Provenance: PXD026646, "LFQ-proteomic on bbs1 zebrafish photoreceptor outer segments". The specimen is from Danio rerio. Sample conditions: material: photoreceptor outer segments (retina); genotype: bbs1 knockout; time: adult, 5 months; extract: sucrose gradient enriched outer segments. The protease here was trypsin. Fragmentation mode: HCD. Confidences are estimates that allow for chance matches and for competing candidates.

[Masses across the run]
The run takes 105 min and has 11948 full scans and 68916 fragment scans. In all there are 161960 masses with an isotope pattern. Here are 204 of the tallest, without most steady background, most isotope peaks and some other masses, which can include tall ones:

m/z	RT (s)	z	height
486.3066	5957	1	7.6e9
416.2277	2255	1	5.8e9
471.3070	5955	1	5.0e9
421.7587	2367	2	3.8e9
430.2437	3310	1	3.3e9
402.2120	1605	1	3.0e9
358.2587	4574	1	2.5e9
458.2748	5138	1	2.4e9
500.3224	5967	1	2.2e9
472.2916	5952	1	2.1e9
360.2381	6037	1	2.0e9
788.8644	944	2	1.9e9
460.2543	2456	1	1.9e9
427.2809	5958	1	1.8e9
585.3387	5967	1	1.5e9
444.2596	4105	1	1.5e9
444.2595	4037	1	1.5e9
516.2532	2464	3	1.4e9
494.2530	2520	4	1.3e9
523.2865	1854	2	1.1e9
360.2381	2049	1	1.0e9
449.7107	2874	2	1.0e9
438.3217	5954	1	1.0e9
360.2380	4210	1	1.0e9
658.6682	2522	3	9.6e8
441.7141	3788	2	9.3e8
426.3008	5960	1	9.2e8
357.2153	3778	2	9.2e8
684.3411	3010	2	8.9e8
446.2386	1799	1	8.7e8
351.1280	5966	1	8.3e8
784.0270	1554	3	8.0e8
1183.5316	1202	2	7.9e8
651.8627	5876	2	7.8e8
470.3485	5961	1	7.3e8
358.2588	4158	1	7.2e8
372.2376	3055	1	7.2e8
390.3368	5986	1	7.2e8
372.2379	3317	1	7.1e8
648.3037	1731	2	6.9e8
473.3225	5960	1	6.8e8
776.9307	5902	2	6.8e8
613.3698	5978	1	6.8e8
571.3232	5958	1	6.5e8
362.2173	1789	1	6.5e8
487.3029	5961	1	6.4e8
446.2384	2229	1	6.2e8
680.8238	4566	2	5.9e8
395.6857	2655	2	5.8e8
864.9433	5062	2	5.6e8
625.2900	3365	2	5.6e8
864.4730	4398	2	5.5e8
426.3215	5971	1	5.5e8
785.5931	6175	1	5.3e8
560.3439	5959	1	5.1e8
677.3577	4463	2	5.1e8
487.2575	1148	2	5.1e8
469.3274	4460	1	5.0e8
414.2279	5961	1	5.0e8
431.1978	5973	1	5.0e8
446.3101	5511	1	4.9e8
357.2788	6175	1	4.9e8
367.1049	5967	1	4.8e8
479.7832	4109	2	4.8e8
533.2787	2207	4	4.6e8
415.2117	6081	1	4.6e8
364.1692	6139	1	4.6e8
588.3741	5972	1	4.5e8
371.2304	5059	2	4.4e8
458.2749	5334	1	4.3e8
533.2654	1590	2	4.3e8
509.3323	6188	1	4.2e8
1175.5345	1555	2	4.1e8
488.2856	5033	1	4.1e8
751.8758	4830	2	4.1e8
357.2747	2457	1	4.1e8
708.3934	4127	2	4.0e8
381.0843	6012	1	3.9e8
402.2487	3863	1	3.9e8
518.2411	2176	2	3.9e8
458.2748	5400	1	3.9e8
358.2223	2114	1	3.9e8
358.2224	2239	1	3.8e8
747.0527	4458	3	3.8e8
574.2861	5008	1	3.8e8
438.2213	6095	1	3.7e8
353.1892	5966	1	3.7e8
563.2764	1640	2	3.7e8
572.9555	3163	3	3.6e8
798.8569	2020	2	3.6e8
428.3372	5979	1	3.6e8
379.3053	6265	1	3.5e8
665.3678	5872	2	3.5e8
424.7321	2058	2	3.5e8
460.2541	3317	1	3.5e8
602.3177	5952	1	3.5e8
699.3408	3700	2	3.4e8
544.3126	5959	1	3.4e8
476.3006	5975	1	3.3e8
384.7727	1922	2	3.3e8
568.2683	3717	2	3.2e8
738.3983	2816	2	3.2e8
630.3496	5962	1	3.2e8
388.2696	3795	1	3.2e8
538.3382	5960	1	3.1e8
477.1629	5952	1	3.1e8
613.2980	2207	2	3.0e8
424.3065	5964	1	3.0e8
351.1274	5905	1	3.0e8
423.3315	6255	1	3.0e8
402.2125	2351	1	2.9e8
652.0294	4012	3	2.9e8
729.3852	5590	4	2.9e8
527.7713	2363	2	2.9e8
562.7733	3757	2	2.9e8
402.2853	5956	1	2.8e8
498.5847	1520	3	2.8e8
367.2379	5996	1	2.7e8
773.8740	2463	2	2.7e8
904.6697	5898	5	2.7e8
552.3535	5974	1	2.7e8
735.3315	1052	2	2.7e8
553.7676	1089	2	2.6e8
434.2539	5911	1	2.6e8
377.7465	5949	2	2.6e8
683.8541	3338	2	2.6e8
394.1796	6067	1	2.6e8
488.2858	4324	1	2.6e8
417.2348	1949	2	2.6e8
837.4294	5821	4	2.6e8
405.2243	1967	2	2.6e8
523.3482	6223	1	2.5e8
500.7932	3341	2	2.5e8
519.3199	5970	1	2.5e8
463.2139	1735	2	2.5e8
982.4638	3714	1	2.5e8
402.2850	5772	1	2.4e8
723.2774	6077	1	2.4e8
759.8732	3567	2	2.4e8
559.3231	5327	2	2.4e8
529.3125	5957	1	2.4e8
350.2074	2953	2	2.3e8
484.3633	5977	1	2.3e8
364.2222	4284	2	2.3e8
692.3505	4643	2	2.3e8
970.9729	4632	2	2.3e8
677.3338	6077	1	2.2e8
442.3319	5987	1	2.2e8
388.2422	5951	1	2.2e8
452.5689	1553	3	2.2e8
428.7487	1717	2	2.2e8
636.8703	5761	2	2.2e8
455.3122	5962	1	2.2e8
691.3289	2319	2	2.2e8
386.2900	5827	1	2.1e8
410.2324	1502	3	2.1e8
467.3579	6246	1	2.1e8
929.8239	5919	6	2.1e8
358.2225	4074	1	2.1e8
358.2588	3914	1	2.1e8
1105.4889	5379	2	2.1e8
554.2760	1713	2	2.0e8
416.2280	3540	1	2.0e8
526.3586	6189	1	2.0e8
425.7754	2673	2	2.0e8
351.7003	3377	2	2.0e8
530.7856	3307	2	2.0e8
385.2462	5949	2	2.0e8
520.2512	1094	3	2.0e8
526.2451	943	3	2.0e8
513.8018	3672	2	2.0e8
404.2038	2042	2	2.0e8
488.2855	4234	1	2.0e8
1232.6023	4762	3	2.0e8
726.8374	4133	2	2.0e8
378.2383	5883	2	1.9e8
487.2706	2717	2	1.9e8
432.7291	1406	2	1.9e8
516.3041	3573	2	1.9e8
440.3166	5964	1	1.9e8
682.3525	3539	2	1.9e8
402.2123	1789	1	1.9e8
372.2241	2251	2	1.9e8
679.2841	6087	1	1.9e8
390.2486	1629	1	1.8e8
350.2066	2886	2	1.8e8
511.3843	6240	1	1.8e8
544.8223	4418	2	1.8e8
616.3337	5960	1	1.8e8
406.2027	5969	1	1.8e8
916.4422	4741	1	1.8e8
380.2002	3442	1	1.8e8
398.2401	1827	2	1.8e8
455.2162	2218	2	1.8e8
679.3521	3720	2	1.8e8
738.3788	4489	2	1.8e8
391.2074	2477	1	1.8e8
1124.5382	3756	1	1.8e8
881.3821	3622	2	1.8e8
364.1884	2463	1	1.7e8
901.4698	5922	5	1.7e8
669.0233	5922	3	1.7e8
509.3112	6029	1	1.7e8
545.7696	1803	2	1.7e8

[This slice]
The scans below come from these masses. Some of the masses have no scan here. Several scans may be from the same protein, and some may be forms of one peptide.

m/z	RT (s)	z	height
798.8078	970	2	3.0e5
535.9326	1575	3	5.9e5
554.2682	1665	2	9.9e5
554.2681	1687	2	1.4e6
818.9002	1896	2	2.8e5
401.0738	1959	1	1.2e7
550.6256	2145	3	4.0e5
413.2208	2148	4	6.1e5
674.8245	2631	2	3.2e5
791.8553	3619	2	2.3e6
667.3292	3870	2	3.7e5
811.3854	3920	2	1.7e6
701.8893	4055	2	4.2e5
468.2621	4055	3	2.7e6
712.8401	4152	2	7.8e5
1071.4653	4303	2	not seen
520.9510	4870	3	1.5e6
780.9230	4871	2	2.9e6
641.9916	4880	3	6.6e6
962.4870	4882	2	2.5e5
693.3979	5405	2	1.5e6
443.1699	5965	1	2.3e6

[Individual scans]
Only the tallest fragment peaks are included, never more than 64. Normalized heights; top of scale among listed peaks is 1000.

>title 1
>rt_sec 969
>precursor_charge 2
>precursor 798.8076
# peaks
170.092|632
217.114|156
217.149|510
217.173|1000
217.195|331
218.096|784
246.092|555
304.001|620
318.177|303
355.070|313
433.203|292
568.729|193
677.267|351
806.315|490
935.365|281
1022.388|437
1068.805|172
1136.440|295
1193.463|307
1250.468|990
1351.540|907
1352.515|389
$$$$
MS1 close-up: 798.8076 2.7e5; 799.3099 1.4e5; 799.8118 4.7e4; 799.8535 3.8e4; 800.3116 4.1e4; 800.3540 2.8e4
Ions assigned: 218.096 a2, 246.092 b2, 318.177 y4, 433.203 y5, 568.729 y11²⁺, 677.267 y7, 806.315 y8, 935.365 y9, 1022.388 y10, 1136.440 y11, 1193.463 y12, 1250.468 y13, 1351.540 y14
Assignment: NMTGGNSEEDEDGGGK (confidence 0.99)
Source protein: Complexin-4c (cplx4c, D2K293)

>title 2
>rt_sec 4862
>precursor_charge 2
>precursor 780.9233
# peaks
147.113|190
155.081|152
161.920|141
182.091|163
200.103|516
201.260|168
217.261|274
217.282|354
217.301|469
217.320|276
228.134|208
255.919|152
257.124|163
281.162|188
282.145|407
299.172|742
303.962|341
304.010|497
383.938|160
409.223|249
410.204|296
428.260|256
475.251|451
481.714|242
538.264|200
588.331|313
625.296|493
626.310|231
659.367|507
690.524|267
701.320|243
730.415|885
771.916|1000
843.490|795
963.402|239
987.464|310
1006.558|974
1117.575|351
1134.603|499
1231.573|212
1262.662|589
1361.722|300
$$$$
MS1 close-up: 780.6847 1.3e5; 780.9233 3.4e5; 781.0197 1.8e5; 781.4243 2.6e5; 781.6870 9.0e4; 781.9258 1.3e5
Ions assigned: 147.113 y1, 182.091 b2-H2O, 200.103 b2, 228.134 int VQ, 257.124 int QQ, 281.162 b3-H2O, 282.145 b3-NH3, 299.172 b3, 409.223 b4-H2O, 410.204 b4-NH3, 475.251 y4, 538.264 b5-NH3, 588.331 y5, 659.367 y6, 701.320 b6-NH3, 730.415 y7, 771.916 precursor-H2O²⁺, 843.490 y8, 1006.558 y9, 1117.575 y10-NH3, 1134.603 y10, 1262.662 y11, 1361.722 y12
Assignment: QAVQQYLAAIEQAK (confidence 0.99)
Source protein: Alpha-aminoadipic semialdehyde dehydrogenase isoform X1 (aldh7a1, A0AC58GIV1)

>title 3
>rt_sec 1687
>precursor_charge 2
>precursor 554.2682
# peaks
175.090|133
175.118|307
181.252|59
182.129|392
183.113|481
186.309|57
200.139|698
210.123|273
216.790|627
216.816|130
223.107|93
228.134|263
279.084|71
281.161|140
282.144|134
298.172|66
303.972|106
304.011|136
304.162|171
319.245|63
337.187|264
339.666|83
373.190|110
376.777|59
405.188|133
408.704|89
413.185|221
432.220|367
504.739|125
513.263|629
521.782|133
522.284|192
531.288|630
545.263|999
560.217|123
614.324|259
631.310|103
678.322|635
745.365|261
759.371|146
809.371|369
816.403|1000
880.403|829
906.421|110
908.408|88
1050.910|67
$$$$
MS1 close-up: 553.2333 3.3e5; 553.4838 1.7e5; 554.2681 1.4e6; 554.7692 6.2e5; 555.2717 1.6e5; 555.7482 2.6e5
Ions assigned: 175.118 y1, 200.139 a2, 210.123 b2-H2O, 228.134 b2, 279.084 int MM[Oxidation], 281.161 b3-H2O, 282.144 b3-NH3, 304.162 y2, 339.666 y5²⁺, 405.188 y6²⁺, 413.185 b4-NH3, 432.220 y3, 531.288 y4, 545.263 precursor-H2O²⁺, 560.217 b5-NH3, 614.324 y5-CH4SO, 678.322 y5, 745.365 y6-CH4SO, 809.371 y6, 816.403 y7-CH4SO, 880.403 y7
Assignment: QVAMM[Oxidation]VQER (confidence 0.99)
Source protein: Alpha-aminoadipic semialdehyde dehydrogenase isoform X1 (aldh7a1, A0AC58GIV1)

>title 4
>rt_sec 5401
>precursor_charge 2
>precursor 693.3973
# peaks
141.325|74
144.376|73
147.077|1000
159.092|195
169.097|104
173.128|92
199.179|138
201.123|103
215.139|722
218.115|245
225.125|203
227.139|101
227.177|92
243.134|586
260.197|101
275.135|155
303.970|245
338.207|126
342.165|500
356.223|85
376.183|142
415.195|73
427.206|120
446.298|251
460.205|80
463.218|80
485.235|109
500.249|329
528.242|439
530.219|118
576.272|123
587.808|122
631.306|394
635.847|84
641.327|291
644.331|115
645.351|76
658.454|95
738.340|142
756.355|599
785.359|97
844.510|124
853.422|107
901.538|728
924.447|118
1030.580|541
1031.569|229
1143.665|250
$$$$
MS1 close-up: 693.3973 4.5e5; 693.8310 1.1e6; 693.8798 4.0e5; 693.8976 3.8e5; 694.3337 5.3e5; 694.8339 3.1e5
Ions assigned: 215.139 a2, 225.125 b2-H2O, 243.134 b2, 260.197 y2, 338.207 b3-H2O, 446.298 y4, 658.454 y6, 844.510 y8, 901.538 y9, 1030.580 y10, 1143.665 y11
Assignment: ELLEGGELVSVLK (confidence 0.99)
Source protein: Glutaredoxin 3 (glrx3, Q5XJ54)

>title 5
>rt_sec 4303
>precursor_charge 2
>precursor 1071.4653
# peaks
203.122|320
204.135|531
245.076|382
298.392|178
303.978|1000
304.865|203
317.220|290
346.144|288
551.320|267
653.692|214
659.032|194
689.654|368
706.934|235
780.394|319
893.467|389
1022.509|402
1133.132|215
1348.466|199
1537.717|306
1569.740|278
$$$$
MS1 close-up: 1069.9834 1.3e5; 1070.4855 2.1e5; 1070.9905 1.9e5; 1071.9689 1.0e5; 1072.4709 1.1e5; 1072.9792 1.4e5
Ions assigned: 203.122 a2, 204.135 y2, 245.076 int DE, 317.220 y3, 346.144 b3, 551.320 y5, 780.394 y7, 893.467 y8, 1022.509 y9, 1537.717 y13
Assignment: MVDEEEEQEELNDSFLGK selected as M+1 (confidence 0.90)
Source protein: Complexin-4c (cplx4c, D2K293)

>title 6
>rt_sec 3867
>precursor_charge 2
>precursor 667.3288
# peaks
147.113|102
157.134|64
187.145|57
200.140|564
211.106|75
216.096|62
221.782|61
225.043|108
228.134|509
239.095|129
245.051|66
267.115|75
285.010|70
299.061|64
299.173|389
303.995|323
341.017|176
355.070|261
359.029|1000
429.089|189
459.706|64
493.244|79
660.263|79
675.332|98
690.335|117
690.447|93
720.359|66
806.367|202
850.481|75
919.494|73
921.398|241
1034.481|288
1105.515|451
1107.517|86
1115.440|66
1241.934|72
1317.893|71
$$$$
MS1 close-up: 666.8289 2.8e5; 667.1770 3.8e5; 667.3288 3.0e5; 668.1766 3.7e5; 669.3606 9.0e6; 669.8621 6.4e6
Ions assigned: 147.113 y1, 200.140 a2, 211.106 b2-NH3, 228.134 b2, 299.173 b3, 675.332 y6, 806.367 y7, 921.398 y8, 1034.481 y9, 1105.515 y10
Assignment: NLALDMGNEIDK selected as M+1 (confidence 0.99)
Source protein: Synaptosomal-associated protein (snap23.1, A0A8M2B5L7)

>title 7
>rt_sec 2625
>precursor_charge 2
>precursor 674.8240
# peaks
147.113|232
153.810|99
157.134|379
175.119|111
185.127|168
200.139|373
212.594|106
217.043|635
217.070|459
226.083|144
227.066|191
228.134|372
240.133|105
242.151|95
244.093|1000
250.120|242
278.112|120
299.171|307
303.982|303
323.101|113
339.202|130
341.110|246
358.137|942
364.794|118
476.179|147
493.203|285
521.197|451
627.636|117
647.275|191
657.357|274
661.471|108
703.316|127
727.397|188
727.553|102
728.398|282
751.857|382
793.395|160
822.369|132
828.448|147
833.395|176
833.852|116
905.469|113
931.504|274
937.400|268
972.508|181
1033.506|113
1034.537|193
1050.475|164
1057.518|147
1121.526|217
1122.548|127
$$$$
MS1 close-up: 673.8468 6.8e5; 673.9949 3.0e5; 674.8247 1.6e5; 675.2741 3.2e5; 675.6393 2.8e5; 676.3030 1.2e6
Ions assigned: 147.113 y1, 200.139 a2, 228.134 b2, 299.171 b3, 822.369 y7, 937.400 y8, 1050.475 y9, 1057.518 y10-CH4SO, 1121.526 y10
Assignment: NLALDM[Oxidation]GNEIDK (confidence 0.90)
Source protein: Synaptosomal-associated protein (snap23.1, A0A8M2B5L7)

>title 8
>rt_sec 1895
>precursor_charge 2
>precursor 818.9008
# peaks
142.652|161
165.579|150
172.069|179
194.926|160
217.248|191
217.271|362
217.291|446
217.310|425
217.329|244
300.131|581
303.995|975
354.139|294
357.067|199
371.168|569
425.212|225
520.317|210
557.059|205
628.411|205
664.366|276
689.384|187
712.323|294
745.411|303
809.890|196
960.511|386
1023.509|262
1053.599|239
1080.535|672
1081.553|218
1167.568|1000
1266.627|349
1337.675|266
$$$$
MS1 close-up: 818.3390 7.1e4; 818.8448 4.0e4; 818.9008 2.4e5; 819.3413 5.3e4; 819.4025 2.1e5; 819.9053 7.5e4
Ions assigned: 172.069 b2, 300.131 b3, 354.139 b4-NH3, 371.168 b4, 520.317 y4, 664.366 y6, 809.890 precursor-H2O²⁺, 1023.509 y11, 1080.535 y12, 1167.568 y13, 1266.627 y14, 1337.675 y15
Assignment: NGQAVSGGSSGASGPYIK (confidence 0.90)
Source protein: Synaptosomal-associated protein (snap23.1, A0A8M2B5L7)

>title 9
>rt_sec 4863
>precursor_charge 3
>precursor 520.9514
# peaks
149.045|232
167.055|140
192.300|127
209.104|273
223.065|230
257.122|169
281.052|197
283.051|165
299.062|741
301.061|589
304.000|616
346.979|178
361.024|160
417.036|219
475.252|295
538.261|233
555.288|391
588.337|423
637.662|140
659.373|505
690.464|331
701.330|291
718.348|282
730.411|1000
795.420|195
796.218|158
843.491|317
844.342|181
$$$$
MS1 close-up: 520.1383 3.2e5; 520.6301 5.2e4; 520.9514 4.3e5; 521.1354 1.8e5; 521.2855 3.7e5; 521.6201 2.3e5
Same neutral mass as scan 2, in a different charge state and at about the same time. Recurring here: scan 2's y4, y5, y6, y7 and y8.
Ions assigned: 475.252 y4, 538.261 b5-NH3, 555.288 b5, 588.337 y5, 659.373 y6, 701.330 b6-NH3, 718.348 b6, 730.411 y7, 843.491 y8
Assignment: QAVQQYLAAIEQAK (confidence 0.90)
Source protein: Alpha-aminoadipic semialdehyde dehydrogenase isoform X1 (aldh7a1, A0AC58GIV1)

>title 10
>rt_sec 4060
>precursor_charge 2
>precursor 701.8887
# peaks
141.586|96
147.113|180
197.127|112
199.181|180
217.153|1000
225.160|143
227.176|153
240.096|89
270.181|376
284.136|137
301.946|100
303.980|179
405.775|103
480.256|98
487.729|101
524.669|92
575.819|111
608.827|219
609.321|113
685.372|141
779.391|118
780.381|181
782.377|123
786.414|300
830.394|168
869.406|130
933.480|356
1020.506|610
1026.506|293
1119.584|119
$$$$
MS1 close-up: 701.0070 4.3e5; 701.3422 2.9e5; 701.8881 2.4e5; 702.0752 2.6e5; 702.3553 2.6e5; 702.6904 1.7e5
Ions assigned: 147.113 y1, 270.181 b3, 685.372 y7, 786.414 y8, 933.480 y9, 1020.506 y10
Assignment: VGLLSFTGSTHVGK (confidence 0.90)
Source protein: Alpha-aminoadipic semialdehyde dehydrogenase isoform X1 (aldh7a1, A0AC58GIV1)

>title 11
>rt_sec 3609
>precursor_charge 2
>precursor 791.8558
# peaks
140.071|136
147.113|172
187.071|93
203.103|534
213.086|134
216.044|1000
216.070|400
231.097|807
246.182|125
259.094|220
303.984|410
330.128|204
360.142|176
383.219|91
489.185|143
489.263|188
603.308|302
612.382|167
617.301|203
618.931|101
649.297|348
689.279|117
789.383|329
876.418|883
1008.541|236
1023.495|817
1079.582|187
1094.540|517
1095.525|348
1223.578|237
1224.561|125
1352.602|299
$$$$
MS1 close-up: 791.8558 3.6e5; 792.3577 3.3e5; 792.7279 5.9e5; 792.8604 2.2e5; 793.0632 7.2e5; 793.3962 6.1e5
Ions assigned: 147.113 y1, 203.103 a2, 213.086 b2-H2O, 231.097 b2, 246.182 y2, 259.094 int EE, 330.128 int EEA, 360.142 b3, 489.185 b4, 489.263 y4, 603.308 y5, 689.279 b6-H2O, 789.383 y6, 876.418 y7, 1023.495 y8, 1094.540 y9, 1223.578 y10, 1352.602 y11
Assignment: TEEEAFSWNNEVK (confidence 0.99)
Source protein: Alpha-aminoadipic semialdehyde dehydrogenase isoform X1 (aldh7a1, A0AC58GIV1)

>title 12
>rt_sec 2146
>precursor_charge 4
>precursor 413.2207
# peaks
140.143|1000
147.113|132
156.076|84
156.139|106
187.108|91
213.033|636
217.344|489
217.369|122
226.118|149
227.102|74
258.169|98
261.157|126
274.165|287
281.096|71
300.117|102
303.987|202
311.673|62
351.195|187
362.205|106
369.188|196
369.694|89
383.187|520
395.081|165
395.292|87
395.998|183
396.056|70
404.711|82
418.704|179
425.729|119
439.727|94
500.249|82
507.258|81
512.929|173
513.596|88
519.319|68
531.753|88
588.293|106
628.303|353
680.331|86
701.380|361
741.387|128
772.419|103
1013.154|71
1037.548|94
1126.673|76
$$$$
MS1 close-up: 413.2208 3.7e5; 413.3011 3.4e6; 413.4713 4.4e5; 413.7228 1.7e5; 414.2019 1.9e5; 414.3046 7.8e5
Ions assigned: 147.113 y1, 261.157 y2, 351.195 y6²⁺, 362.205 y3, 439.727 b8²⁺, 500.249 int DRLD, 512.929 y14³⁺, 588.293 b11²⁺, 701.380 y6, 741.387 b7, 772.419 y7, 1037.548 y10
Assignment: IDRLDGAHAPELTNK (confidence 0.99)
Source protein: Glutaredoxin 3 (glrx3, Q5XJ54)

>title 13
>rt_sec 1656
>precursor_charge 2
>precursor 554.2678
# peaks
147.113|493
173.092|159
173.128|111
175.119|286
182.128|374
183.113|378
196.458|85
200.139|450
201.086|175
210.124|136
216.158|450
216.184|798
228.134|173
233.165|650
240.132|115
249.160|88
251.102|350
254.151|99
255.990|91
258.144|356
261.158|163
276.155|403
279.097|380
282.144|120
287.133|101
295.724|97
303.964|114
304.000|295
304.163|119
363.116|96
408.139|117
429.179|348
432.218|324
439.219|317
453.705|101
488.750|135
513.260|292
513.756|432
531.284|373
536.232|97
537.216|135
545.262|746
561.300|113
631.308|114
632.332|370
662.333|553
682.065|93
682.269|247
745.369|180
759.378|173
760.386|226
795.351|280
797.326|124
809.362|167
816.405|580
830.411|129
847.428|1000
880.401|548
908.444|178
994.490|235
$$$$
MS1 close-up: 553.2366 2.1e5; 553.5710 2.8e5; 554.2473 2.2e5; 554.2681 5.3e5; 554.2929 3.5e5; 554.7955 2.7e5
Same precursor as scan 3. A modification may sit on another residue here, which would move the fragments between the two sites. Shared peaks include scan 3's b2, y1, y2, y3, y4, y6 and y7.
Ions assigned: 175.119 y1, 200.139 a2, 210.124 b2-H2O, 228.134 b2, 282.144 b3-NH3, 287.133 y2-NH3, 304.163 y2, 429.179 b4-NH3, 432.218 y3, 531.284 y4, 545.262 precursor-H2O²⁺, 662.333 y5, 745.369 y6-CH4SO, 809.362 y6, 816.405 y7-CH4SO, 880.401 y7
Assignment: QVAM[Oxidation]MVQER (confidence 0.99)
Source protein: Alpha-aminoadipic semialdehyde dehydrogenase isoform X1 (aldh7a1, A0AC58GIV1)

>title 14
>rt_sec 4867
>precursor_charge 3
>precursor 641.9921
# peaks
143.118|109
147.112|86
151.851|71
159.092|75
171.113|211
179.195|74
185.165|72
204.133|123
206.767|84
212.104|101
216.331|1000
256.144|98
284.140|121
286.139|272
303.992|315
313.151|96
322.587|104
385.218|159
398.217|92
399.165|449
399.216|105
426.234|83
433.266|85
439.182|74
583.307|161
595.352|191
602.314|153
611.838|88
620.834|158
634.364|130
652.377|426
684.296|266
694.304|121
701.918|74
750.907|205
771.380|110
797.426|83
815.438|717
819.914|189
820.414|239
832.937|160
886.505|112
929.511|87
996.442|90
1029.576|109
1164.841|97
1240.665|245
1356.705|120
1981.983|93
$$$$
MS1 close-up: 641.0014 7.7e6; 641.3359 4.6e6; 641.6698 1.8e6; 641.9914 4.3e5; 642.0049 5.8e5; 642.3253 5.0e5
Ions assigned: 143.118 a2, 147.112 y1, 159.092 W immonium, 171.113 b2, 212.104 int PN, 256.144 int PW-CO, 284.140 int PW, 286.139 b3, 313.151 int PNT, 385.218 y3, 399.165 int DPW, 399.216 y7-H2O²⁺, 426.234 int PNTL, 595.352 y5, 611.838 y11-H2O²⁺, 620.834 y11²⁺, 634.364 y6-H2O, 652.377 y6, 684.296 b6, 771.380 y13²⁺, 797.426 y7-H2O, 815.438 y7, 819.914 y14²⁺, 820.414 y14²⁺ M+1, 996.442 b9, 1029.576 y9, 1240.665 y11
Assignment: IGDPWDPNTLYGPLHTK (confidence 0.99)
Source protein: Alpha-aminoadipic semialdehyde dehydrogenase isoform X1 (aldh7a1, A0AC58GIV1)

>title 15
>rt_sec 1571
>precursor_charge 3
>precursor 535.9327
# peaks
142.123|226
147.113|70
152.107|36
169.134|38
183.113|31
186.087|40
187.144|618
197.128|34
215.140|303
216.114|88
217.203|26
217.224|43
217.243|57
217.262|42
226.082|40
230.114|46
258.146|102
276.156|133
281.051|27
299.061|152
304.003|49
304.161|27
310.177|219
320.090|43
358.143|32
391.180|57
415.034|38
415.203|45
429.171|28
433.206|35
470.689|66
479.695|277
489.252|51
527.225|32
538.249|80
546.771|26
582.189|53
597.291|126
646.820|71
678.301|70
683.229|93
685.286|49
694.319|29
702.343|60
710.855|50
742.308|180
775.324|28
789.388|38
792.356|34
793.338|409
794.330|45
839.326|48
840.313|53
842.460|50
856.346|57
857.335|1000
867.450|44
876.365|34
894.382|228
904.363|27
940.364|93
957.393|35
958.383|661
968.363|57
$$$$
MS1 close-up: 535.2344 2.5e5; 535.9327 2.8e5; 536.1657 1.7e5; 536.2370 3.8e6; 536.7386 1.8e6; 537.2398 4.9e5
Ions assigned: 186.087 b2, 489.252 y8²⁺, 538.249 y9-NH3²⁺, 546.771 y9²⁺, 597.291 y10²⁺, 646.820 y11²⁺, 702.343 y12-NH3²⁺, 710.855 y12²⁺
Assignment: ANQVTDESLESTRR (confidence 0.90)
Source protein: Synaptosomal-associated protein (snap23.1, A0A8M2B5L7)
Probable second peptide in the scan: ITNGM[Oxidation]FDEK (2+, m/z 535.75): 147.113 y1, 215.140 b2, 276.156 y2, 391.180 y3, 685.286 y5, 742.308 y6, 856.346 y7, 957.393 y8

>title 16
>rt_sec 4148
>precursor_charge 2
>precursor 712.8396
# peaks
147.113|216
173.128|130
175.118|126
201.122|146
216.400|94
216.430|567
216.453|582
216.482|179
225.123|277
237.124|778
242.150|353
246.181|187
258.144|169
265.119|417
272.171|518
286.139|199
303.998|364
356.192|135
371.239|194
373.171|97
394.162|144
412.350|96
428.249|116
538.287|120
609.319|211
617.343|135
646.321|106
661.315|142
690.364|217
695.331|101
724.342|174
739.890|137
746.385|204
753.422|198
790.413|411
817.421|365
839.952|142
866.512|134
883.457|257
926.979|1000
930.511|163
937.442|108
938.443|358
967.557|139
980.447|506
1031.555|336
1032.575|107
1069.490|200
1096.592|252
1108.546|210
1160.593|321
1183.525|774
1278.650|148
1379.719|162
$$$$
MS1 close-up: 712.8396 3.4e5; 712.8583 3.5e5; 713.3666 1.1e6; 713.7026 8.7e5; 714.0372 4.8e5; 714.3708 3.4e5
Ions assigned: 147.113 y1, 225.123 b2-NH3, 242.150 b2, 356.192 b3, 609.319 y5, 724.342 y6, 938.443 y8, 1069.490 y9, 1183.525 y10
Assignment: LQNMDVDFDSIK (confidence 0.99)
Source protein: Complexin-4c (cplx4c, D2K293)
Probable second peptide in the scan: TYETLAEM[Oxidation]VVPR (2+, m/z 712.86): 175.118 y1, 265.119 b2, 272.171 y2, 371.239 y3, 394.162 b3, 617.343 y5, 746.385 y6, 817.421 y7, 930.511 y8, 1031.555 y9, 1160.593 y10

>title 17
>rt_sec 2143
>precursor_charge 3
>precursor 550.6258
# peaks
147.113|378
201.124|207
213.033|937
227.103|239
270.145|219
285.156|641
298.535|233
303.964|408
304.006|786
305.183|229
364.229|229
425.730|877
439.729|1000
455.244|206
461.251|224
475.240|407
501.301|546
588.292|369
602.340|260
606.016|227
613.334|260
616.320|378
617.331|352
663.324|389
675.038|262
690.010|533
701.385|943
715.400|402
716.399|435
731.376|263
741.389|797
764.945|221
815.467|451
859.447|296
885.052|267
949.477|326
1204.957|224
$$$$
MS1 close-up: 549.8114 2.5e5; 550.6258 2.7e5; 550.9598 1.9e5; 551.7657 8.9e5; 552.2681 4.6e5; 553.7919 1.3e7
The same neutral mass as scan 12, in a different charge state and at about the same time. Shared peaks include that scan's b7, b8²⁺, b11²⁺, y1 and y6.
Ions assigned: 147.113 y1, 201.124 a2, 439.729 b8²⁺, 455.244 y8²⁺, 475.240 b9²⁺, 588.292 b11²⁺, 613.334 b5, 701.385 y6, 741.389 b7, 949.477 b9
Assignment: IDRLDGAHAPELTNK (confidence 0.90)
Source protein: Glutaredoxin 3 (glrx3, Q5XJ54)

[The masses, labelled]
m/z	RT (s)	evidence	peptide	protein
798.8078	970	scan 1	NMTGGNSEEDEDGGGK	cplx4c
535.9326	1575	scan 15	ANQVTDESLESTRR	snap23.1
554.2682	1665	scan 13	QVAM[Oxidation]MVQER	aldh7a1
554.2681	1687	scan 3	QVAMM[Oxidation]VQER	aldh7a1
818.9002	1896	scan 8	NGQAVSGGSSGASGPYIK	snap23.1
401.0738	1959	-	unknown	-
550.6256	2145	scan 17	IDRLDGAHAPELTNK	glrx3
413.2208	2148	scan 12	IDRLDGAHAPELTNK	glrx3
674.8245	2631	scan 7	NLALDM[Oxidation]GNEIDK	snap23.1
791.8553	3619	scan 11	TEEEAFSWNNEVK	aldh7a1
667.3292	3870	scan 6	NLALDMGNEIDK selected as M+1	snap23.1
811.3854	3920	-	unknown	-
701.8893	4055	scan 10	VGLLSFTGSTHVGK	aldh7a1
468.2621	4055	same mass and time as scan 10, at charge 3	VGLLSFTGSTHVGK	aldh7a1
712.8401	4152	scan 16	LQNMDVDFDSIK	cplx4c
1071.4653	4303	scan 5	MVDEEEEQEELNDSFLGK selected as M+1	cplx4c
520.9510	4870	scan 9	QAVQQYLAAIEQAK	aldh7a1
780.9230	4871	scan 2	QAVQQYLAAIEQAK	aldh7a1
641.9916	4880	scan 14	IGDPWDPNTLYGPLHTK	aldh7a1
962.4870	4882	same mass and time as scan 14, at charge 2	IGDPWDPNTLYGPLHTK	aldh7a1
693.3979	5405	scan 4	ELLEGGELVSVLK	glrx3
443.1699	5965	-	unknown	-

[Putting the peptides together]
- Scans 1, 5 and 16: 3 peptides of Complexin-4c (cplx4c, D2K293). These scans cover residues 15-30 and 107-136 of its 157 residues.
- Scans 2, 3, 9, 10, 11, 13 and 14: 5 peptides of Alpha-aminoadipic semialdehyde dehydrogenase isoform X1 (aldh7a1, A0AC58GIV1). These scans cover residues 18-40, 110-140 and 191-203 of its 290 residues.
- Scans 4, 12 and 17: 2 peptides of Glutaredoxin 3 (glrx3, Q5XJ54). These scans cover residues 88-102 and 311-323 of its 326 residues.
- Scans 6, 7, 8 and 15: 3 peptides of Synaptosomal-associated protein (snap23.1, A0A8M2B5L7). These scans cover residues 36-49, 152-169 and 196-207 of its 237 residues.